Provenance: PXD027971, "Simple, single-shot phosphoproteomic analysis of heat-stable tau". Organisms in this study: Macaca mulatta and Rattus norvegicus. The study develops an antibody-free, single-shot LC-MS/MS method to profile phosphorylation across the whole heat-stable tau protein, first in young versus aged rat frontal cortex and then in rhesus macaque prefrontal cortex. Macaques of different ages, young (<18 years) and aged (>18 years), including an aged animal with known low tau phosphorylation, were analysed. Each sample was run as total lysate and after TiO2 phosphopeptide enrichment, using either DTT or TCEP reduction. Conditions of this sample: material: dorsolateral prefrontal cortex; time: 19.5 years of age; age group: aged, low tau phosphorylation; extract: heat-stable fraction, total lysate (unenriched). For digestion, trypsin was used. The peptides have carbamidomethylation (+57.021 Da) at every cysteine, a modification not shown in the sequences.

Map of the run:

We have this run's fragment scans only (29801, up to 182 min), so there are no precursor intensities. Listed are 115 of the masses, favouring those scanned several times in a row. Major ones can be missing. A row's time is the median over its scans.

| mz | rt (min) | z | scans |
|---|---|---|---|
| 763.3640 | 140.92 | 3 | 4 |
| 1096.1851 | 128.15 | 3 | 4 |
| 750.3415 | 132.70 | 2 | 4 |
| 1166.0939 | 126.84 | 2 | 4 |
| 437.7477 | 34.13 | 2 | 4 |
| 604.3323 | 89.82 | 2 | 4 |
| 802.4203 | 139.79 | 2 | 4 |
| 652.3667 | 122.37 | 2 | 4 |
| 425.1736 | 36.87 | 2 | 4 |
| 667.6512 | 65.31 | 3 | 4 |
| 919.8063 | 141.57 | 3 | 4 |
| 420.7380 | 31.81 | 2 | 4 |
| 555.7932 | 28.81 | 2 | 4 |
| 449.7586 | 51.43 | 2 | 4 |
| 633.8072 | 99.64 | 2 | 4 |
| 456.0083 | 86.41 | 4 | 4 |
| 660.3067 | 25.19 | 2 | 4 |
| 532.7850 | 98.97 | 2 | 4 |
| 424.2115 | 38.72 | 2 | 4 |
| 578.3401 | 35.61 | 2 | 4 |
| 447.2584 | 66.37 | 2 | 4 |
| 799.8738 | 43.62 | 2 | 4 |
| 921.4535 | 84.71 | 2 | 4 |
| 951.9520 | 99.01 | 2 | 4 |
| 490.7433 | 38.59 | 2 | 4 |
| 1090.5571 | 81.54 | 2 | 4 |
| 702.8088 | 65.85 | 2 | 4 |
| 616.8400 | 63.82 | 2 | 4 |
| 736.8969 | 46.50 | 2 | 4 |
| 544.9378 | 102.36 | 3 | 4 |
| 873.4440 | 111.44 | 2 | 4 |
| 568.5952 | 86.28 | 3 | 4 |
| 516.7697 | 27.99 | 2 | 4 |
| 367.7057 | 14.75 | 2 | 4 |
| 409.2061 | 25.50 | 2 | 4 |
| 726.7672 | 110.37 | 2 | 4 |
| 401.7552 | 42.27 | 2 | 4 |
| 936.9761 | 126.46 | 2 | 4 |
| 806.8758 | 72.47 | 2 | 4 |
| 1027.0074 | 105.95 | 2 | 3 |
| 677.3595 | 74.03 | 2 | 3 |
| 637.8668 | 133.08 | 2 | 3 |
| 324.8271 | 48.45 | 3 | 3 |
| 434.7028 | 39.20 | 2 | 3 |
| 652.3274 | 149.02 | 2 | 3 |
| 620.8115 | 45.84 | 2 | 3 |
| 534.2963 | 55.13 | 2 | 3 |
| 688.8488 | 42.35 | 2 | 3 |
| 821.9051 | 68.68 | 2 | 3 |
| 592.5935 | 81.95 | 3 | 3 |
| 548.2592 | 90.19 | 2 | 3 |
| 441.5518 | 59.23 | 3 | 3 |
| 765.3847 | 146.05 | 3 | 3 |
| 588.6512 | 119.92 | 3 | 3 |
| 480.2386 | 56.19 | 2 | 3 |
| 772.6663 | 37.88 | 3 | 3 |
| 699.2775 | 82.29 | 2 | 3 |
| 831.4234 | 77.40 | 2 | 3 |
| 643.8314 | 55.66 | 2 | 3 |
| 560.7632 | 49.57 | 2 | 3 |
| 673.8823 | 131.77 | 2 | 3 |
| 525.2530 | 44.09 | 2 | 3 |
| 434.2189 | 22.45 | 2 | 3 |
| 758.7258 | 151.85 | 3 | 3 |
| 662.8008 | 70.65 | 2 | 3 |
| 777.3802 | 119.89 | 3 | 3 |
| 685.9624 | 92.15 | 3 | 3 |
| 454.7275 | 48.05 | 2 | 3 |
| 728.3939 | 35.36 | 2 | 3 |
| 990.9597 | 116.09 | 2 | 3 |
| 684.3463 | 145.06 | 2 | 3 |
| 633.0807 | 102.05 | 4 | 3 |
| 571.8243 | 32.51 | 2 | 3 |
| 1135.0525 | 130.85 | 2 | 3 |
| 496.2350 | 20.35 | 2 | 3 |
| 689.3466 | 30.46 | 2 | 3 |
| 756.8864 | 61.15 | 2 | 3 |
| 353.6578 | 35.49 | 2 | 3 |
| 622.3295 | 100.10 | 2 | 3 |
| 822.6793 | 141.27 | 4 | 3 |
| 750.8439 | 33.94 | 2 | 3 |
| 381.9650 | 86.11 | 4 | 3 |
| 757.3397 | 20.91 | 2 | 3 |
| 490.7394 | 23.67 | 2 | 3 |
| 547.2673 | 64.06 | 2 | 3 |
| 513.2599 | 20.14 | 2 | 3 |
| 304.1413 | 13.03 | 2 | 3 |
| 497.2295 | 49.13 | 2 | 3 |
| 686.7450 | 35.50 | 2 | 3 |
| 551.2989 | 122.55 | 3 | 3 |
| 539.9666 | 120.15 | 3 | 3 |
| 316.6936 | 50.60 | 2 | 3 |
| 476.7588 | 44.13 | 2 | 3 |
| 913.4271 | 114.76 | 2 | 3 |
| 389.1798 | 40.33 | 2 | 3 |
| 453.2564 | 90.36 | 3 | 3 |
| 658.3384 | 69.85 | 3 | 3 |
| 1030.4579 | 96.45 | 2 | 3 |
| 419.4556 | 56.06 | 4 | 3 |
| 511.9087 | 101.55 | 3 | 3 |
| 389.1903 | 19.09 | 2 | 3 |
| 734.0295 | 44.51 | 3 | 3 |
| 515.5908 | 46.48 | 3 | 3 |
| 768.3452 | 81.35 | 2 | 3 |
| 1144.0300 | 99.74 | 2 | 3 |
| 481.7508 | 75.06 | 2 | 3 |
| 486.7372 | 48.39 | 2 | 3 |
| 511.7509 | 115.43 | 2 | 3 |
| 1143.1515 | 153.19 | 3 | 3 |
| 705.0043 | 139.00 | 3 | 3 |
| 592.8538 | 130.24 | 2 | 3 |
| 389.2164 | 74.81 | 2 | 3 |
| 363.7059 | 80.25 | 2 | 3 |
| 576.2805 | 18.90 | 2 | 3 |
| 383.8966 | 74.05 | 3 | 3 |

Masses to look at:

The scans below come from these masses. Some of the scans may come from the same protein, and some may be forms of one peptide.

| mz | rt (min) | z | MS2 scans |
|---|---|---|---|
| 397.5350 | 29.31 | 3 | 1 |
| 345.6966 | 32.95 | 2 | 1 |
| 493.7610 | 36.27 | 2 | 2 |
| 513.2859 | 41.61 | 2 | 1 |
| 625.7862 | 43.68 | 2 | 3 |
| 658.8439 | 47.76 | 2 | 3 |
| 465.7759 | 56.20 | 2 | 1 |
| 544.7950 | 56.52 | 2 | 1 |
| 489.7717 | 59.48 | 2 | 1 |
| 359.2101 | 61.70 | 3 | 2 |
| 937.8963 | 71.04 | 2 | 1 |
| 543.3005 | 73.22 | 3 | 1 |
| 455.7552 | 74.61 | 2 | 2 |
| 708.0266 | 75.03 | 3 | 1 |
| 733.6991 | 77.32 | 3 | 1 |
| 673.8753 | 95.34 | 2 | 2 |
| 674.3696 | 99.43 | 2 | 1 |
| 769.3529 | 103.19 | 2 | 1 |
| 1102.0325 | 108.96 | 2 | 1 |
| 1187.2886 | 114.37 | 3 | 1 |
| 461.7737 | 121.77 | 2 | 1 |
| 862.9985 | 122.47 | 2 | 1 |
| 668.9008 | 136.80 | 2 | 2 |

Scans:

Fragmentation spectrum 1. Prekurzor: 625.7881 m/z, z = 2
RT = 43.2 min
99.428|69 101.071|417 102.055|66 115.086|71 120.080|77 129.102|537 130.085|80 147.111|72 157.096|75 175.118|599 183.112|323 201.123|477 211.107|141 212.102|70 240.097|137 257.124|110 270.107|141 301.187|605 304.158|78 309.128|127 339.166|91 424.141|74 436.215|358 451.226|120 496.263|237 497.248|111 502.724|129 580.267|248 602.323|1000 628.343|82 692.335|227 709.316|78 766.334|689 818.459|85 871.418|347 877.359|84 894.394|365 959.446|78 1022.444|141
Rank 1: EVQQGEEFER (0.99)
Source protein: Adenylate kinase isoenzyme 1 (AK1, A0A5F8AQD9)
Ions assigned: y1+ 175.118; y2+ 304.158; y3+ 451.226; y4+ 580.267; y5+ 709.316; y6+ 766.334; y7+ 894.394; y8+ 1022.444; y7-NH3+ 877.359; y8-H2O++ 502.724; b2-H2O+ 211.107; b3-H2O+ 339.166; a1+ 102.055; a2+ 201.123; immonium Q 101.071; immonium F 120.080

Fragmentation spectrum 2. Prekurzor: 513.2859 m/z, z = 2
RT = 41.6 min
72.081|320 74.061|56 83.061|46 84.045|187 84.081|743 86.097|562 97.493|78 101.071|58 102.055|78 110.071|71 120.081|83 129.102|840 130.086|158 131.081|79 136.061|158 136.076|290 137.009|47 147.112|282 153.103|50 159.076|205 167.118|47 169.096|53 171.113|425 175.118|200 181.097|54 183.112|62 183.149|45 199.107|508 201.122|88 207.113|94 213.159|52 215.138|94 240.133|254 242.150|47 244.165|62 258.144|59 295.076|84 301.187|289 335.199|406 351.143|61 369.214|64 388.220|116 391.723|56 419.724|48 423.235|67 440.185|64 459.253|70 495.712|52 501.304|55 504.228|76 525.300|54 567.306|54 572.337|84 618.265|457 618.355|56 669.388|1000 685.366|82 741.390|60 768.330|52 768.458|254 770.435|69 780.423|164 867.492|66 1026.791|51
Rank 1: ASPTPLASPGK (0.99)
Source protein: Rab11 family-interacting protein 5 (RAB11FIP5, F7AFF0)
Ions assigned: y1+ 147.112; y3+ 301.187; y4+ 388.220; y5+ 459.253; y6+ 572.337; y7+ 669.388; y7++ 335.199; y8+ 770.435; y9+ 867.492; b2+ 159.076; b6+ 567.306; y1-H2O+ 129.102; y1-NH3+ 130.086; a2+ 131.081; internal PLAS 369.214; immonium T 74.061; immonium K-NH3 84.081; immonium L/I 86.097

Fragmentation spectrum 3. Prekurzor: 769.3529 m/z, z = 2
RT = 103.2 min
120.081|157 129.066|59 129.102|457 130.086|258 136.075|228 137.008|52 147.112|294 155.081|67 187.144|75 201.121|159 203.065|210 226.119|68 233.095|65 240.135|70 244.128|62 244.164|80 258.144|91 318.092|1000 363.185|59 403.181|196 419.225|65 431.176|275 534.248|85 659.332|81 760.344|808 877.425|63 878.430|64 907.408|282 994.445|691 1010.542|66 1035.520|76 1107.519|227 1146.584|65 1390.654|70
Rank 1: SDDLISFPEDQSGK (0.99)
Source protein: Rho GTPase-activating protein 32 (ARHGAP32, A0A5F8AFZ7)
Ions assigned: y1+ 147.112; y4+ 419.225; y5+ 534.248; y7+ 760.344; y8+ 907.408; y9+ 994.445; y10+ 1107.519; b2+ 203.065; b3+ 318.092; b4+ 431.176; y1-H2O+ 129.102; y1-NH3+ 130.086; a4+ 403.181; internal IS 201.121; immonium F 120.081

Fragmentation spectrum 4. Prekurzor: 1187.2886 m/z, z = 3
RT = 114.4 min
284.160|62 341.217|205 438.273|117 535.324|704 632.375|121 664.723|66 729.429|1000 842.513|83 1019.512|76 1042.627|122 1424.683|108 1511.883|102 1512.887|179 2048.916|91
Rank 1: AVASGQTQTGAVTHDPPQDSVPVSSVSLIPPPPPPK with an M+1 precursor (0.90)
Source protein: Rho GTPase-activating protein 32 (ARHGAP32, A0A5F8AFZ7)
Ions assigned: y3+ 341.217; y4+ 438.273; y5+ 535.324; y6+ 632.375; y7+ 729.429; y8+ 842.513; y10+ 1042.627; y15+ 1511.883; b15+ 1424.683; internal SVP 284.160; y15+ isotope 1512.887

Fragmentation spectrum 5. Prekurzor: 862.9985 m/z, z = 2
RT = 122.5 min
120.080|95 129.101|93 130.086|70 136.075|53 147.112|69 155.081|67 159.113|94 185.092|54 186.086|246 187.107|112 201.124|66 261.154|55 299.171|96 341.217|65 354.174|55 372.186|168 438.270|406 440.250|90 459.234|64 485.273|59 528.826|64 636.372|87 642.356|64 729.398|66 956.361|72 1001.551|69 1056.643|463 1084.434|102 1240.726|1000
Rank 1: SVGQLPSPPLLPTPPPK (0.99)
Source protein: Phosphatase and actin regulator (PHACTR3, F7GM42)
Ions assigned: y1+ 147.112; y3+ 341.217; y4+ 438.270; y6+ 636.372; y10+ 1056.643; y10++ 528.826; y12+ 1240.726; b2+ 187.107; b4+ 372.186; b5+ 485.273; y1-H2O+ 129.101; y1-NH3+ 130.086; b4-H2O+ 354.174; a2+ 159.113; internal PS 185.092; internal GQ 186.086; internal GQL 299.171

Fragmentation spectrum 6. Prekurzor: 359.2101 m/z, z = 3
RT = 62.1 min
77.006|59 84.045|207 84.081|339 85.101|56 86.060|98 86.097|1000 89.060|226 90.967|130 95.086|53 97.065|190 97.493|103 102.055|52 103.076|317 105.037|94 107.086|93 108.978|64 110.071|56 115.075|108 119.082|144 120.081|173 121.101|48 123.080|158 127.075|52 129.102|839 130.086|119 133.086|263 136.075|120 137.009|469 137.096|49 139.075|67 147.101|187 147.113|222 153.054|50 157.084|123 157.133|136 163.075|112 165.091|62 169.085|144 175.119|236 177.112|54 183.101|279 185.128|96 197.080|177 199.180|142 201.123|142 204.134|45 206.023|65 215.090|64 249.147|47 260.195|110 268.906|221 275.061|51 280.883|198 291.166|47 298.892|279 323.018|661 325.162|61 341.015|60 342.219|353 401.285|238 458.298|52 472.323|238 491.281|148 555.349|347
Rank 1: TQYKPPTLK (0.85)
Source protein: Zinc finger C2HC domain-containing protein 1A (ZC2HC1A, H9FV74)
Ions assigned: y1+ 147.113; y2+ 260.195; y4+ 458.298; y5+ 555.349; y6++ 342.219; y1-H2O+ 129.102; y1-NH3+ 130.086; immonium Q-NH3 84.045; immonium K-NH3 84.081; immonium L/I 86.097; immonium Y 136.075

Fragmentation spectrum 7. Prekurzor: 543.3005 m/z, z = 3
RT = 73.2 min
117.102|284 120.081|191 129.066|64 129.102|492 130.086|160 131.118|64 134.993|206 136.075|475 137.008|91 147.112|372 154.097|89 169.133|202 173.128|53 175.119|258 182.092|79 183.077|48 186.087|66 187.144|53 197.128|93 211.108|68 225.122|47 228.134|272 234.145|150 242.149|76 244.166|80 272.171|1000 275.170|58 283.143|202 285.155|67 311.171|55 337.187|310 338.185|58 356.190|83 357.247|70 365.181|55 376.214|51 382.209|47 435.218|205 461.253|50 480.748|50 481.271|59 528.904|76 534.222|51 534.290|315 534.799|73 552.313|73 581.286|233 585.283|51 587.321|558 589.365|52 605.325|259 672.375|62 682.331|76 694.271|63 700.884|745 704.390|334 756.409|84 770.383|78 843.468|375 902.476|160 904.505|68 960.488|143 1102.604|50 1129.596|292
Rank 1: VQGAVPVPERPPEPR (0.99)
Source protein: Rho GTPase-activating protein 32 (ARHGAP32, A0A5F8AFZ7)
Ions assigned: y1+ 175.119; y2+ 272.171; y6++ 376.214; y10++ 587.321; y12++ 672.375; y13++ 700.884; b2+ 228.134; b3+ 285.155; b4+ 356.190; b6+ 552.313; y8-NH3+ 960.488; y8-NH3++ 480.748; b2-NH3+ 211.108; b4-H2O+ 338.185

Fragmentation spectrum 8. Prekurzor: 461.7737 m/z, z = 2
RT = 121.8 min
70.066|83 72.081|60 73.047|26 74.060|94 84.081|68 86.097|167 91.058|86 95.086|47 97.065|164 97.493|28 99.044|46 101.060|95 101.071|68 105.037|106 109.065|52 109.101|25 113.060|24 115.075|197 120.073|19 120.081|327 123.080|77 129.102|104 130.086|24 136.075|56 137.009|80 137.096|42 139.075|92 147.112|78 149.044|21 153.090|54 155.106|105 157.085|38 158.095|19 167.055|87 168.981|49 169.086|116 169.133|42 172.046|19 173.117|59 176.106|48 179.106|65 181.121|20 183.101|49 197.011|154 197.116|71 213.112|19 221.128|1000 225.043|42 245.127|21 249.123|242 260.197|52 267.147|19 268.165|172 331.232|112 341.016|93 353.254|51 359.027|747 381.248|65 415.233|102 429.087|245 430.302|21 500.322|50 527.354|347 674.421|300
Rank 1: TFFPVALK (0.99)
Source protein: Zinc finger C2HC domain-containing protein 1A (ZC2HC1A, H9FV74)
Ions assigned: y1+ 147.112; y2+ 260.197; y3+ 331.232; y4+ 430.302; y5+ 527.354; y6+ 674.421; b2+ 249.123; y1-H2O+ 129.102; y1-NH3+ 130.086; a1+ 74.060; a2+ 221.128; internal FP 245.127; internal PVA 268.165; internal PVAL 381.248; internal FPVA 415.233; immonium P 70.066; immonium V 72.081; immonium K-NH3 84.081; immonium L/I 86.097; immonium F 120.081

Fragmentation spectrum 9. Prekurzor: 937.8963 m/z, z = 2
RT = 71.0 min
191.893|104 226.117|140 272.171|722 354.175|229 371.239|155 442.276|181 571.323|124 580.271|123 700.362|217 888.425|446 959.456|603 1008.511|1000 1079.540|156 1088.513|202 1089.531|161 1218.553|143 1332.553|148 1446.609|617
Rank 1: ANGGEGGDEEAGMEEAVPR (0.99)
Source protein: CDC42 effector protein 4 (CDC42EP4, F7F354)
Ions assigned: y2+ 272.171; y3+ 371.239; y4+ 442.276; y5+ 571.323; y6+ 700.362; y8+ 888.425; y9+ 959.456; y10+ 1088.513; y12+ 1332.553; y14+ 1446.609

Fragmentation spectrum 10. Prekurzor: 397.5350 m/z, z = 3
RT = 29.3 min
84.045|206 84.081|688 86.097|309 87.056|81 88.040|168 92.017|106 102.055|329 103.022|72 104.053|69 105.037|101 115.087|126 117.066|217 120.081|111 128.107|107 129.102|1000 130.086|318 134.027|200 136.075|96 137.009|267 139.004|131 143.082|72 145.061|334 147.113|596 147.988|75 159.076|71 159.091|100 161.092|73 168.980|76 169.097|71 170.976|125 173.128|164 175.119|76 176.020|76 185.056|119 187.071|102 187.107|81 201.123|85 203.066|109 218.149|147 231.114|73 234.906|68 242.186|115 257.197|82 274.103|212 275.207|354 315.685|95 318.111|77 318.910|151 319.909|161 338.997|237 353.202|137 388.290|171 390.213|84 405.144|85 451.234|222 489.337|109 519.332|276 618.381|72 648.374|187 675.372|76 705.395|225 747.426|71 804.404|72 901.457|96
Rank 1: VDDNEETIKK (0.99)
Source protein: Adenylate kinase isoenzyme 1 (AK1, A0A5F8AQD9)
Ions assigned: y1+ 147.113; y2+ 275.207; y3+ 388.290; y4+ 489.337; y5+ 618.381; y6+ 747.426; y1-H2O+ 129.102; y1-NH3+ 130.086; y2-H2O+ 257.197; a2+ 187.107; immonium E-H2O 84.045; immonium K-NH3 84.081; immonium L/I 86.097; immonium N 87.056; immonium D 88.040; immonium E 102.055

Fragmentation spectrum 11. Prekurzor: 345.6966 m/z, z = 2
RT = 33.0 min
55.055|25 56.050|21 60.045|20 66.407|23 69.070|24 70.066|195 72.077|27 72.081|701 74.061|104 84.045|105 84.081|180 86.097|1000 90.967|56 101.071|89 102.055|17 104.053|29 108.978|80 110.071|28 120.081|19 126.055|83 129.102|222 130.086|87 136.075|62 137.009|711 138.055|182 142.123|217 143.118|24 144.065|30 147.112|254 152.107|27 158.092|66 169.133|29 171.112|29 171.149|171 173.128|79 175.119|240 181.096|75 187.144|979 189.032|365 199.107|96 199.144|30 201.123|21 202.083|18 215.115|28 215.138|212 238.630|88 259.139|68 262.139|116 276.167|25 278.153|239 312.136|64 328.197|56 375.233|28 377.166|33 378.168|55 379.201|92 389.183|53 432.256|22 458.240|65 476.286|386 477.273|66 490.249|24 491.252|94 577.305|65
Rank 1: not identified

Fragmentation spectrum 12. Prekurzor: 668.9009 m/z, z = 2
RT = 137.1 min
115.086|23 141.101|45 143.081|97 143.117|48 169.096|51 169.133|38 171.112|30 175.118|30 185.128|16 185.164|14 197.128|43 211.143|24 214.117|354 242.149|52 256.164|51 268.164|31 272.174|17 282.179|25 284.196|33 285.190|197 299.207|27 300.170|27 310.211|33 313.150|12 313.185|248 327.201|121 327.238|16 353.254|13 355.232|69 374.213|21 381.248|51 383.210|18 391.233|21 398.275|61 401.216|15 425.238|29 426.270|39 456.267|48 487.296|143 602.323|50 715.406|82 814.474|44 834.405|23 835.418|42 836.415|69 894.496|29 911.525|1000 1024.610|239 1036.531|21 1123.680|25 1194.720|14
Rank 1: AAAVLPVLDLAQR (0.99)
Source protein: NADH dehydrogenase [ubiquinone] flavoprotein 2, mitochondrial (NDUFV2, A0A5F8ACD4)
Ions assigned: y1+ 175.118; y3+ 374.213; y4+ 487.296; y5+ 602.323; y6+ 715.406; y7+ 814.474; y8+ 911.525; y8++ 456.267; y9+ 1024.610; y10+ 1123.680; y11+ 1194.720; b2+ 143.081; b3+ 214.117; b4+ 313.185; b5+ 426.270; y8-NH3+ 894.496; a2+ 115.086; a4+ 285.190; a5+ 398.275; internal AV-CO 143.117; internal PV-CO 169.133; internal AV 171.112; internal LA 185.128; internal PV 197.128; internal LP 211.143; internal AAV 242.149; internal AVL 284.196; internal VLP 310.211; internal AAVL 355.232; internal AVLP 381.248; internal PVLD 425.238

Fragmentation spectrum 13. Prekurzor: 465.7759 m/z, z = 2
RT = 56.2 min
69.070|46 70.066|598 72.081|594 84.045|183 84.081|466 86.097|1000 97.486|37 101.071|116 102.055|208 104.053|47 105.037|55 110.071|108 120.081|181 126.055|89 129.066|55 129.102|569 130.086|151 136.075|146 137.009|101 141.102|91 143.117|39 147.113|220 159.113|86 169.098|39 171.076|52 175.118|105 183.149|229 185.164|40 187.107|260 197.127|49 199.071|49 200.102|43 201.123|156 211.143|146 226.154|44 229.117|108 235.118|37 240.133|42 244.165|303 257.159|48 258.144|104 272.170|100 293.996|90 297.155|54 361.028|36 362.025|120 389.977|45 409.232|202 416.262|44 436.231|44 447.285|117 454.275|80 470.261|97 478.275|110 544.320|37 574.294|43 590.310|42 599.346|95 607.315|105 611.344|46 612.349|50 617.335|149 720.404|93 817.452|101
Rank 1: IPIEPHPK (0.99)
Source protein: APC membrane recruitment protein 2 (AMER2, F7HQM9)
Ions assigned: y1+ 147.113; y2+ 244.165; y4+ 478.275; y5+ 607.315; y6+ 720.404; y7+ 817.452; y7++ 409.232; b2+ 211.143; y1-H2O+ 129.102; y1-NH3+ 130.086; y2-H2O+ 226.154; a2+ 183.149; internal PIEPH 574.294; immonium P 70.066; immonium E-H2O 84.045; immonium K-NH3 84.081; immonium L/I 86.097; immonium E 102.055; immonium H 110.071

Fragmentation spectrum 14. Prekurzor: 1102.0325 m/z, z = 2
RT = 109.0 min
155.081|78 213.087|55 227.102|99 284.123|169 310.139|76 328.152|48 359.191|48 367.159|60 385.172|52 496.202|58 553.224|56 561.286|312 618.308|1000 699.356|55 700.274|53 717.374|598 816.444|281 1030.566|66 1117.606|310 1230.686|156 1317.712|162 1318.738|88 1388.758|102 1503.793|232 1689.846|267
Rank 1: GPETEGEDASLSTLVVGPSETK (0.99)
Source protein: Rab11 family-interacting protein 5 (RAB11FIP5, F7AFF0)
Ions assigned: y5+ 561.286; y6+ 618.308; y7+ 717.374; y8+ 816.444; y10+ 1030.566; y11+ 1117.606; y12+ 1230.686; y13+ 1317.712; y14+ 1388.758; y15+ 1503.793; y17+ 1689.846; b2+ 155.081; b3+ 284.123; b4+ 385.172; b7+ 700.274; y3-H2O+ 359.191; y7-H2O+ 699.356; b4-H2O+ 367.159; b5-H2O+ 496.202; b6-H2O+ 553.224; internal PE 227.102; internal PET-H2O 310.139; internal PET 328.152

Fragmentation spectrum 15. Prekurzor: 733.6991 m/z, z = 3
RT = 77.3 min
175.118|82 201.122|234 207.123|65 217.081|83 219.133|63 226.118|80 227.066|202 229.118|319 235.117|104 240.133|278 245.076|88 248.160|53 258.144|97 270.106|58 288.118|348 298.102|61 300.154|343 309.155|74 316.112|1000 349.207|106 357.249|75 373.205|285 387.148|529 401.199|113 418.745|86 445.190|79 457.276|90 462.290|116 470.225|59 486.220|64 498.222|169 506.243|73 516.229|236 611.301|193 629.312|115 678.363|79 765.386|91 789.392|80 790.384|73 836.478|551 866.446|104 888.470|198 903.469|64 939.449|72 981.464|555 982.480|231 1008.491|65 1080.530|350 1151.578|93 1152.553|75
Rank 1: unknown

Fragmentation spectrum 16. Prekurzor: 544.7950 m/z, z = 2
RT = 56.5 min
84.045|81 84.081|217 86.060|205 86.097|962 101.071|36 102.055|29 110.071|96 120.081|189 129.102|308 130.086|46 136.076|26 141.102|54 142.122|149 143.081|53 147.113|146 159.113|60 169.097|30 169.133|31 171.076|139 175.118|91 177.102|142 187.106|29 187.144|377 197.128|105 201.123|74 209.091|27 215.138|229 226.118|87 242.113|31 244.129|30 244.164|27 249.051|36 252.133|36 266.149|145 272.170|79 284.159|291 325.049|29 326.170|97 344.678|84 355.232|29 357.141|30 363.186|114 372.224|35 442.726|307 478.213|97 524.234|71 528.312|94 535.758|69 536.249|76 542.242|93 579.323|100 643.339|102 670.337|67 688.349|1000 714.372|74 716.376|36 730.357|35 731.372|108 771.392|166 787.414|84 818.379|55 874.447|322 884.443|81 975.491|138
Rank 1: ITSVPLDSEK (0.99)
Source protein: Rho GTPase-activating protein 32 (ARHGAP32, A0A5F8AFZ7)
Ions assigned: y1+ 147.113; y3+ 363.186; y4+ 478.213; y6+ 688.349; y6++ 344.678; y7+ 787.414; y8+ 874.447; y9+ 975.491; b2+ 215.138; y1-H2O+ 129.102; y1-NH3+ 130.086; y6-H2O+ 670.337; b2-H2O+ 197.128; b3-H2O+ 284.159; a2+ 187.144; internal SV-CO 159.113; internal SV-H2O 169.097; internal SV 187.106; internal PLD 326.170; internal PLDSE 542.242; immonium E-H2O 84.045; immonium K-NH3 84.081; immonium L/I 86.097; immonium E 102.055

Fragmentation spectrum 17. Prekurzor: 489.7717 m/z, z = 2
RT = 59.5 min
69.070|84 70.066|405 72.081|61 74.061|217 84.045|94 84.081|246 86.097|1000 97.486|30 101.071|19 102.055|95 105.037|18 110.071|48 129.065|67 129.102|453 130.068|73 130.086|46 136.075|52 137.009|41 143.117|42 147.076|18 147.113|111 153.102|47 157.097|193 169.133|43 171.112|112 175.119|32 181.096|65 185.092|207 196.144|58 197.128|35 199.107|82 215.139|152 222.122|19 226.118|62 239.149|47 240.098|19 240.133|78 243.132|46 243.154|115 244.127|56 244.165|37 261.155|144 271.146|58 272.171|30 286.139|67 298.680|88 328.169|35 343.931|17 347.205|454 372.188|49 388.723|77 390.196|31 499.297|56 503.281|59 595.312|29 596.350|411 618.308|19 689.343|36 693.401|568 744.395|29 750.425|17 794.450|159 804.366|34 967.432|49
Rank 1: SPTPPNLPR (0.99)
Source protein: Rho GTPase-activating protein 32 (ARHGAP32, A0A5F8AFZ7)
Ions assigned: y1+ 175.119; y2+ 272.171; y4+ 499.297; y5+ 596.350; y5++ 298.680; y6+ 693.401; y6++ 347.205; y7+ 794.450; b2+ 185.092; b3+ 286.139; y7-H2O++ 388.723; a2+ 157.097; internal PT-CO 171.112; internal PT-H2O 181.096; internal PT 199.107; immonium P 70.066; immonium T 74.061; immonium L/I 86.097
Further peaks fit a co-eluting peptide: IEQKYDADLENK (3+), giving y1+ 147.113; b2+ 243.132; y2+ 261.155; y3+ 390.196; y4+ 503.281; y5+ 618.308; y6+ 689.343; y7+ 804.366; y8+ 967.432

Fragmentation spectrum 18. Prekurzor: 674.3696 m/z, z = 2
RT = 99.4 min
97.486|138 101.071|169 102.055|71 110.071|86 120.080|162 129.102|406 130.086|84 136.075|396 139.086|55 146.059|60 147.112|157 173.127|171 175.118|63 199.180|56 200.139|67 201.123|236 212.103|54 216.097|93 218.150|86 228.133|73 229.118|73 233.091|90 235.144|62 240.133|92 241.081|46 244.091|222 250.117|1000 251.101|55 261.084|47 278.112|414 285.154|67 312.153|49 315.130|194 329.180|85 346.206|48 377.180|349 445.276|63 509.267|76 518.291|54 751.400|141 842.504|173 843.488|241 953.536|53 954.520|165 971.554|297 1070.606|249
Rank 1: NYVQGIN[Deamidated]LVQAK (0.85); alternatively NYVQ[Deamidated]GINLVQAK (0.10)
Source protein: Mitochondrial dicarboxylate carrier (SLC25A10, F7H0R4)
Ions assigned (top candidate): y1+ 147.112; y2+ 218.150; y3+ 346.206; y4+ 445.276; y8+ 843.488; y9+ 971.554; y10+ 1070.606; b2+ 278.112; b3+ 377.180; y1-H2O+ 129.102; y1-NH3+ 130.086; y2-H2O+ 200.139; y2-NH3+ 201.123; y3-NH3+ 329.180; y9-NH3+ 954.520; b2-NH3+ 261.084; a2+ 250.117; internal VQ 228.133; internal IN[Deamidated] 229.118; internal VQG 285.154; immonium Q 101.071; immonium Y 136.075

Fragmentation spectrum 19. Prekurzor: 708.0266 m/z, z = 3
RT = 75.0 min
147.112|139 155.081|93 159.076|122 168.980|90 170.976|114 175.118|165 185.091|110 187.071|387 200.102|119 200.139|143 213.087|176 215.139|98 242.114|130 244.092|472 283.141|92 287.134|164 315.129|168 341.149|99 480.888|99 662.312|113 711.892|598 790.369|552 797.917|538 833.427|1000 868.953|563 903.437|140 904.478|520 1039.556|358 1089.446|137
Rank 1: GEGAAAAGDGLGRPLGPTPSQSR (0.90)
Source protein: Solute carrier family 12 member 2 (SLC12A2, H9FYQ0)
Ions assigned: y1+ 175.118; y10+ 1039.556; y14++ 711.892; y16++ 797.917; y17++ 833.427; y18++ 868.953; y19++ 904.478; b2+ 187.071; b3+ 244.092; b4+ 315.129; a2+ 159.076; a4+ 287.134; internal GP 155.081; internal PS 185.091; internal GAA 200.102

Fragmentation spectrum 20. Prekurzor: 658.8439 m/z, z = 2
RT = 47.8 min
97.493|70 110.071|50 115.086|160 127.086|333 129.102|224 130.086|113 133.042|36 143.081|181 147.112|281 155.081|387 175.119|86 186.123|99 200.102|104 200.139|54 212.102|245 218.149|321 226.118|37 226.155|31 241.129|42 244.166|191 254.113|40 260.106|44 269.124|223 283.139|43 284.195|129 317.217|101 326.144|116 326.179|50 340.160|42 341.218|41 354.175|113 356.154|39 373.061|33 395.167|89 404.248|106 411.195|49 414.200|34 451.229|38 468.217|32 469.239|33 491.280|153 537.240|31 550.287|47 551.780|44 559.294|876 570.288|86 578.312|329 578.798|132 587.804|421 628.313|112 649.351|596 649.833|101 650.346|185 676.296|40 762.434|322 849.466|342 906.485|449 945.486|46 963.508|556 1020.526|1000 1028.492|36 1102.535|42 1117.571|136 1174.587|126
Rank 1: AAGPGGGSLASSSVAK (0.99)
Source protein: APC membrane recruitment protein 2 (AMER2, F7HQM9)
Ions assigned: y1+ 147.112; y2+ 218.149; y3+ 317.217; y4+ 404.248; y5+ 491.280; y6+ 578.312; y7+ 649.351; y8+ 762.434; y9+ 849.466; y10+ 906.485; y11+ 963.508; y12+ 1020.526; y13+ 1117.571; y13++ 559.294; y14++ 587.804; b2+ 143.081; b3+ 200.102; b5+ 354.175; b6+ 411.195; b7+ 468.217; y1-H2O+ 129.102; y1-NH3+ 130.086; y2-H2O+ 200.139; y11-H2O+ 945.486; y13-H2O++ 550.287; y14-H2O++ 578.798; b8-H2O+ 537.240; a2+ 115.086; a5+ 326.179; prec-H2O++ 649.833; internal GP-CO 127.086; internal GP 155.081; internal GPG 212.102; internal AGP 226.118; internal GPGG 269.124; internal AGPG 283.139; internal PGGGS 356.154; internal PGGGSL 469.239

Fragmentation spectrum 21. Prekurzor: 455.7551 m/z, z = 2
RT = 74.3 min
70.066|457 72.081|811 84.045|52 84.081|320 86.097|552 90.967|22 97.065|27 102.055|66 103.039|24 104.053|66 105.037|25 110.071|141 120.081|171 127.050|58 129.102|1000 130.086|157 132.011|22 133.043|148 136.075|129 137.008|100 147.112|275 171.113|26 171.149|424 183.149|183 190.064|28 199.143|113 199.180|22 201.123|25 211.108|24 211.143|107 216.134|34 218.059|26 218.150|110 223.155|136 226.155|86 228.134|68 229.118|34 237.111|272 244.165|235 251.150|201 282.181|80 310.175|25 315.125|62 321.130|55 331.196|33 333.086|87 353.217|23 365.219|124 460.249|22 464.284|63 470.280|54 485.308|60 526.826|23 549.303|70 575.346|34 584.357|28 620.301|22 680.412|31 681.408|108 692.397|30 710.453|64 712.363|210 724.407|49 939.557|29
Rank 1: VVYAFSPK (0.99)
Source protein: Rho GTPase-activating protein 32 (ARHGAP32, A0A5F8AFZ7)
Ions assigned: y1+ 147.112; y2+ 244.165; y3+ 331.196; y5+ 549.303; y6+ 712.363; b2+ 199.143; y1-H2O+ 129.102; y1-NH3+ 130.086; y2-H2O+ 226.155; y4-H2O+ 460.249; a2+ 171.149; immonium P 70.066; immonium V 72.081; immonium K-NH3 84.081; immonium F 120.081; immonium Y 136.075
Further peaks fit a co-eluting peptide: CGDLVFAK (2+), giving b2+ 218.059; y2+ 218.150; b3+ 333.086; y3+ 365.219; y4+ 464.284; y6+ 692.397

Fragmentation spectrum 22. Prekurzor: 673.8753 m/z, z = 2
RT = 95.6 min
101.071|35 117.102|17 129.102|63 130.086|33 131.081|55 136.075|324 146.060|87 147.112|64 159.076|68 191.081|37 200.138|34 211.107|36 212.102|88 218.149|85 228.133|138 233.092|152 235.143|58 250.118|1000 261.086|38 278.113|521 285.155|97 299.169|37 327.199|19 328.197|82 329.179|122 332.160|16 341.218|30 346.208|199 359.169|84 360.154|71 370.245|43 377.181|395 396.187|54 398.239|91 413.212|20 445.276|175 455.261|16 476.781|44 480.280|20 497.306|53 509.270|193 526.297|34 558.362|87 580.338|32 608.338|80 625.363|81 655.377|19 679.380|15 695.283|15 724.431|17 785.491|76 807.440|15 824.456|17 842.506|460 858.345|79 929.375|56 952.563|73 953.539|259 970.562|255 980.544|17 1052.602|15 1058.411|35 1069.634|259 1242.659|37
Compared with scan 18, this peptide measures about 0.99 Da lighter. Shared peaks include that scan's b2+, b3+, y1+, y2+, y3+ and y4+. Moved by the same mass: scan 18's y8+ to 842.506, y9+ to 970.562, y10+ to 1069.634.
Rank 1: NYVQGINLVQAK (0.99)
Source protein: Mitochondrial dicarboxylate carrier (SLC25A10, F7H0R4)
Ions assigned: y1+ 147.112; y2+ 218.149; y3+ 346.208; y4+ 445.276; y5+ 558.362; y7+ 785.491; y8+ 842.506; y9+ 970.562; y10+ 1069.634; b2+ 278.113; b3+ 377.181; y1-H2O+ 129.102; y1-NH3+ 130.086; y2-H2O+ 200.138; y3-H2O+ 328.197; y3-NH3+ 329.179; y6-NH3+ 655.377; y9-NH3+ 953.539; y10-NH3+ 1052.602; y11-NH3++ 608.338; b2-NH3+ 261.086; b3-H2O+ 359.169; b3-NH3+ 360.154; a2+ 250.118; internal VQ 228.133; internal VQG 285.155; internal QGI 299.169; internal NLV 327.199; internal INL 341.218; internal VQGI 398.239; internal QGIN 413.212; internal NLVQ 455.261; immonium Q 101.071; immonium Y 136.075

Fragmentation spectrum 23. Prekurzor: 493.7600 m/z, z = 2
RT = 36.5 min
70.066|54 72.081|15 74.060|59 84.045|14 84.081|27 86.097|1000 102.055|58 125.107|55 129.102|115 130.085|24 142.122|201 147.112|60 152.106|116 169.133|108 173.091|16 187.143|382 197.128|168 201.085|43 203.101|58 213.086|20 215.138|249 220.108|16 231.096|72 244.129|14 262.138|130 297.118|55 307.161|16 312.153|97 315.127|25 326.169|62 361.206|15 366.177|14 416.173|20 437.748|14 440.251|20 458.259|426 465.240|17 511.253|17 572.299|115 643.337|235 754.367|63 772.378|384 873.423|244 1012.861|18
Rank 1: LTEANPVDK (0.99)
Source protein: Mitochondrial dicarboxylate carrier (SLC25A10, F7H0R4)
Ions assigned: y1+ 147.112; y2+ 262.138; y3+ 361.206; y4+ 458.259; y5+ 572.299; y6+ 643.337; y7+ 772.378; y8+ 873.423; b2+ 215.138; y1-H2O+ 129.102; y1-NH3+ 130.085; y2-H2O+ 244.129; y4-H2O+ 440.251; y7-H2O+ 754.367; b2-H2O+ 197.128; b3-H2O+ 326.169; b5-H2O+ 511.253; a2+ 187.143; internal EA-CO 173.091; internal EA 201.085; internal TE-CO 203.101; internal TE-H2O 213.086; internal TE 231.096; internal EAN-H2O 297.118; internal PVD 312.153; internal EAN 315.127; internal TEAN 416.173; immonium P 70.066; immonium V 72.081; immonium T 74.060; immonium E-H2O 84.045; immonium K-NH3 84.081; immonium L/I 86.097; immonium E 102.055

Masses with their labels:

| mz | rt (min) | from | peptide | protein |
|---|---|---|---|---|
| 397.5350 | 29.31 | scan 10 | VDDNEETIKK | AK1 |
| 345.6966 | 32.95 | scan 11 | unknown | - |
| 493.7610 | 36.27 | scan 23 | LTEANPVDK | SLC25A10 |
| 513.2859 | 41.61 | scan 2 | ASPTPLASPGK | RAB11FIP5 |
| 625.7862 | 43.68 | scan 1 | EVQQGEEFER | AK1 |
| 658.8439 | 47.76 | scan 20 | AAGPGGGSLASSSVAK | AMER2 |
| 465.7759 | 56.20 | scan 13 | IPIEPHPK | AMER2 |
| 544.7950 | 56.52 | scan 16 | ITSVPLDSEK | ARHGAP32 |
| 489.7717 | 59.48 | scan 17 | SPTPPNLPR | ARHGAP32 |
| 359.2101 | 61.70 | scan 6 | TQYKPPTLK | ZC2HC1A |
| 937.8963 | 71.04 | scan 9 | ANGGEGGDEEAGMEEAVPR | CDC42EP4 |
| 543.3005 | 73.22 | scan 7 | VQGAVPVPERPPEPR | ARHGAP32 |
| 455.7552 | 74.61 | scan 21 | VVYAFSPK | ARHGAP32 |
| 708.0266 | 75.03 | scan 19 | GEGAAAAGDGLGRPLGPTPSQSR | SLC12A2 |
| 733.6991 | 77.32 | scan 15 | unknown | - |
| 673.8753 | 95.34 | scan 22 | NYVQGINLVQAK | SLC25A10 |
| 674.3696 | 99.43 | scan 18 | NYVQGIN[Deamidated]LVQAK (site uncertain) | SLC25A10 |
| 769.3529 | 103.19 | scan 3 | SDDLISFPEDQSGK | ARHGAP32 |
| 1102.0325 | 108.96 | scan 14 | GPETEGEDASLSTLVVGPSETK | RAB11FIP5 |
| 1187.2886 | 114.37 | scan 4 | AVASGQTQTGAVTHDPPQDSVPVSSVSLIPPPPPPK with an M+1 precursor | ARHGAP32 |
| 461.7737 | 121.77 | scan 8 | TFFPVALK | ZC2HC1A |
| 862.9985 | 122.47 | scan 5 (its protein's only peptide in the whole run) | SVGQLPSPPLLPTPPPK | PHACTR3 (rests on one peptide) |
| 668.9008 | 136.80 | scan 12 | AAAVLPVLDLAQR | NDUFV2 |

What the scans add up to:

- Scans 1 and 10: 2 peptides of Adenylate kinase isoenzyme 1 (AK1, A0A5F8AQD9). These scans cover residues 185-194 and 226-235 of its 281 residues.
- Scans 2 and 14: 2 peptides of Rab11 family-interacting protein 5 (RAB11FIP5, F7AFF0). These scans cover residues 527-537 and 816-837 of its 1211 residues.
- Scans 3, 4, 7, 16, 17 and 21: 6 peptides of Rho GTPase-activating protein 32 (ARHGAP32, A0A5F8AFZ7). These scans cover residues 915-922, 1030-1065, 1194-1217, 1262-1270 and 1387-1401 of its 2136 residues.
- Scans 6 and 8: 2 peptides of Zinc finger C2HC domain-containing protein 1A (ZC2HC1A, H9FV74). These scans cover residues 25-32 and 166-174 of its 324 residues.
- Scans 13 and 20: 2 peptides of APC membrane recruitment protein 2 (AMER2, F7HQM9). These scans cover residues 142-157 and 375-382 of its 550 residues.
- Scans 18, 22 and 23: 2 peptides of Mitochondrial dicarboxylate carrier (SLC25A10, F7H0R4). These scans cover residues 134-142 and 151-162 of its 442 residues.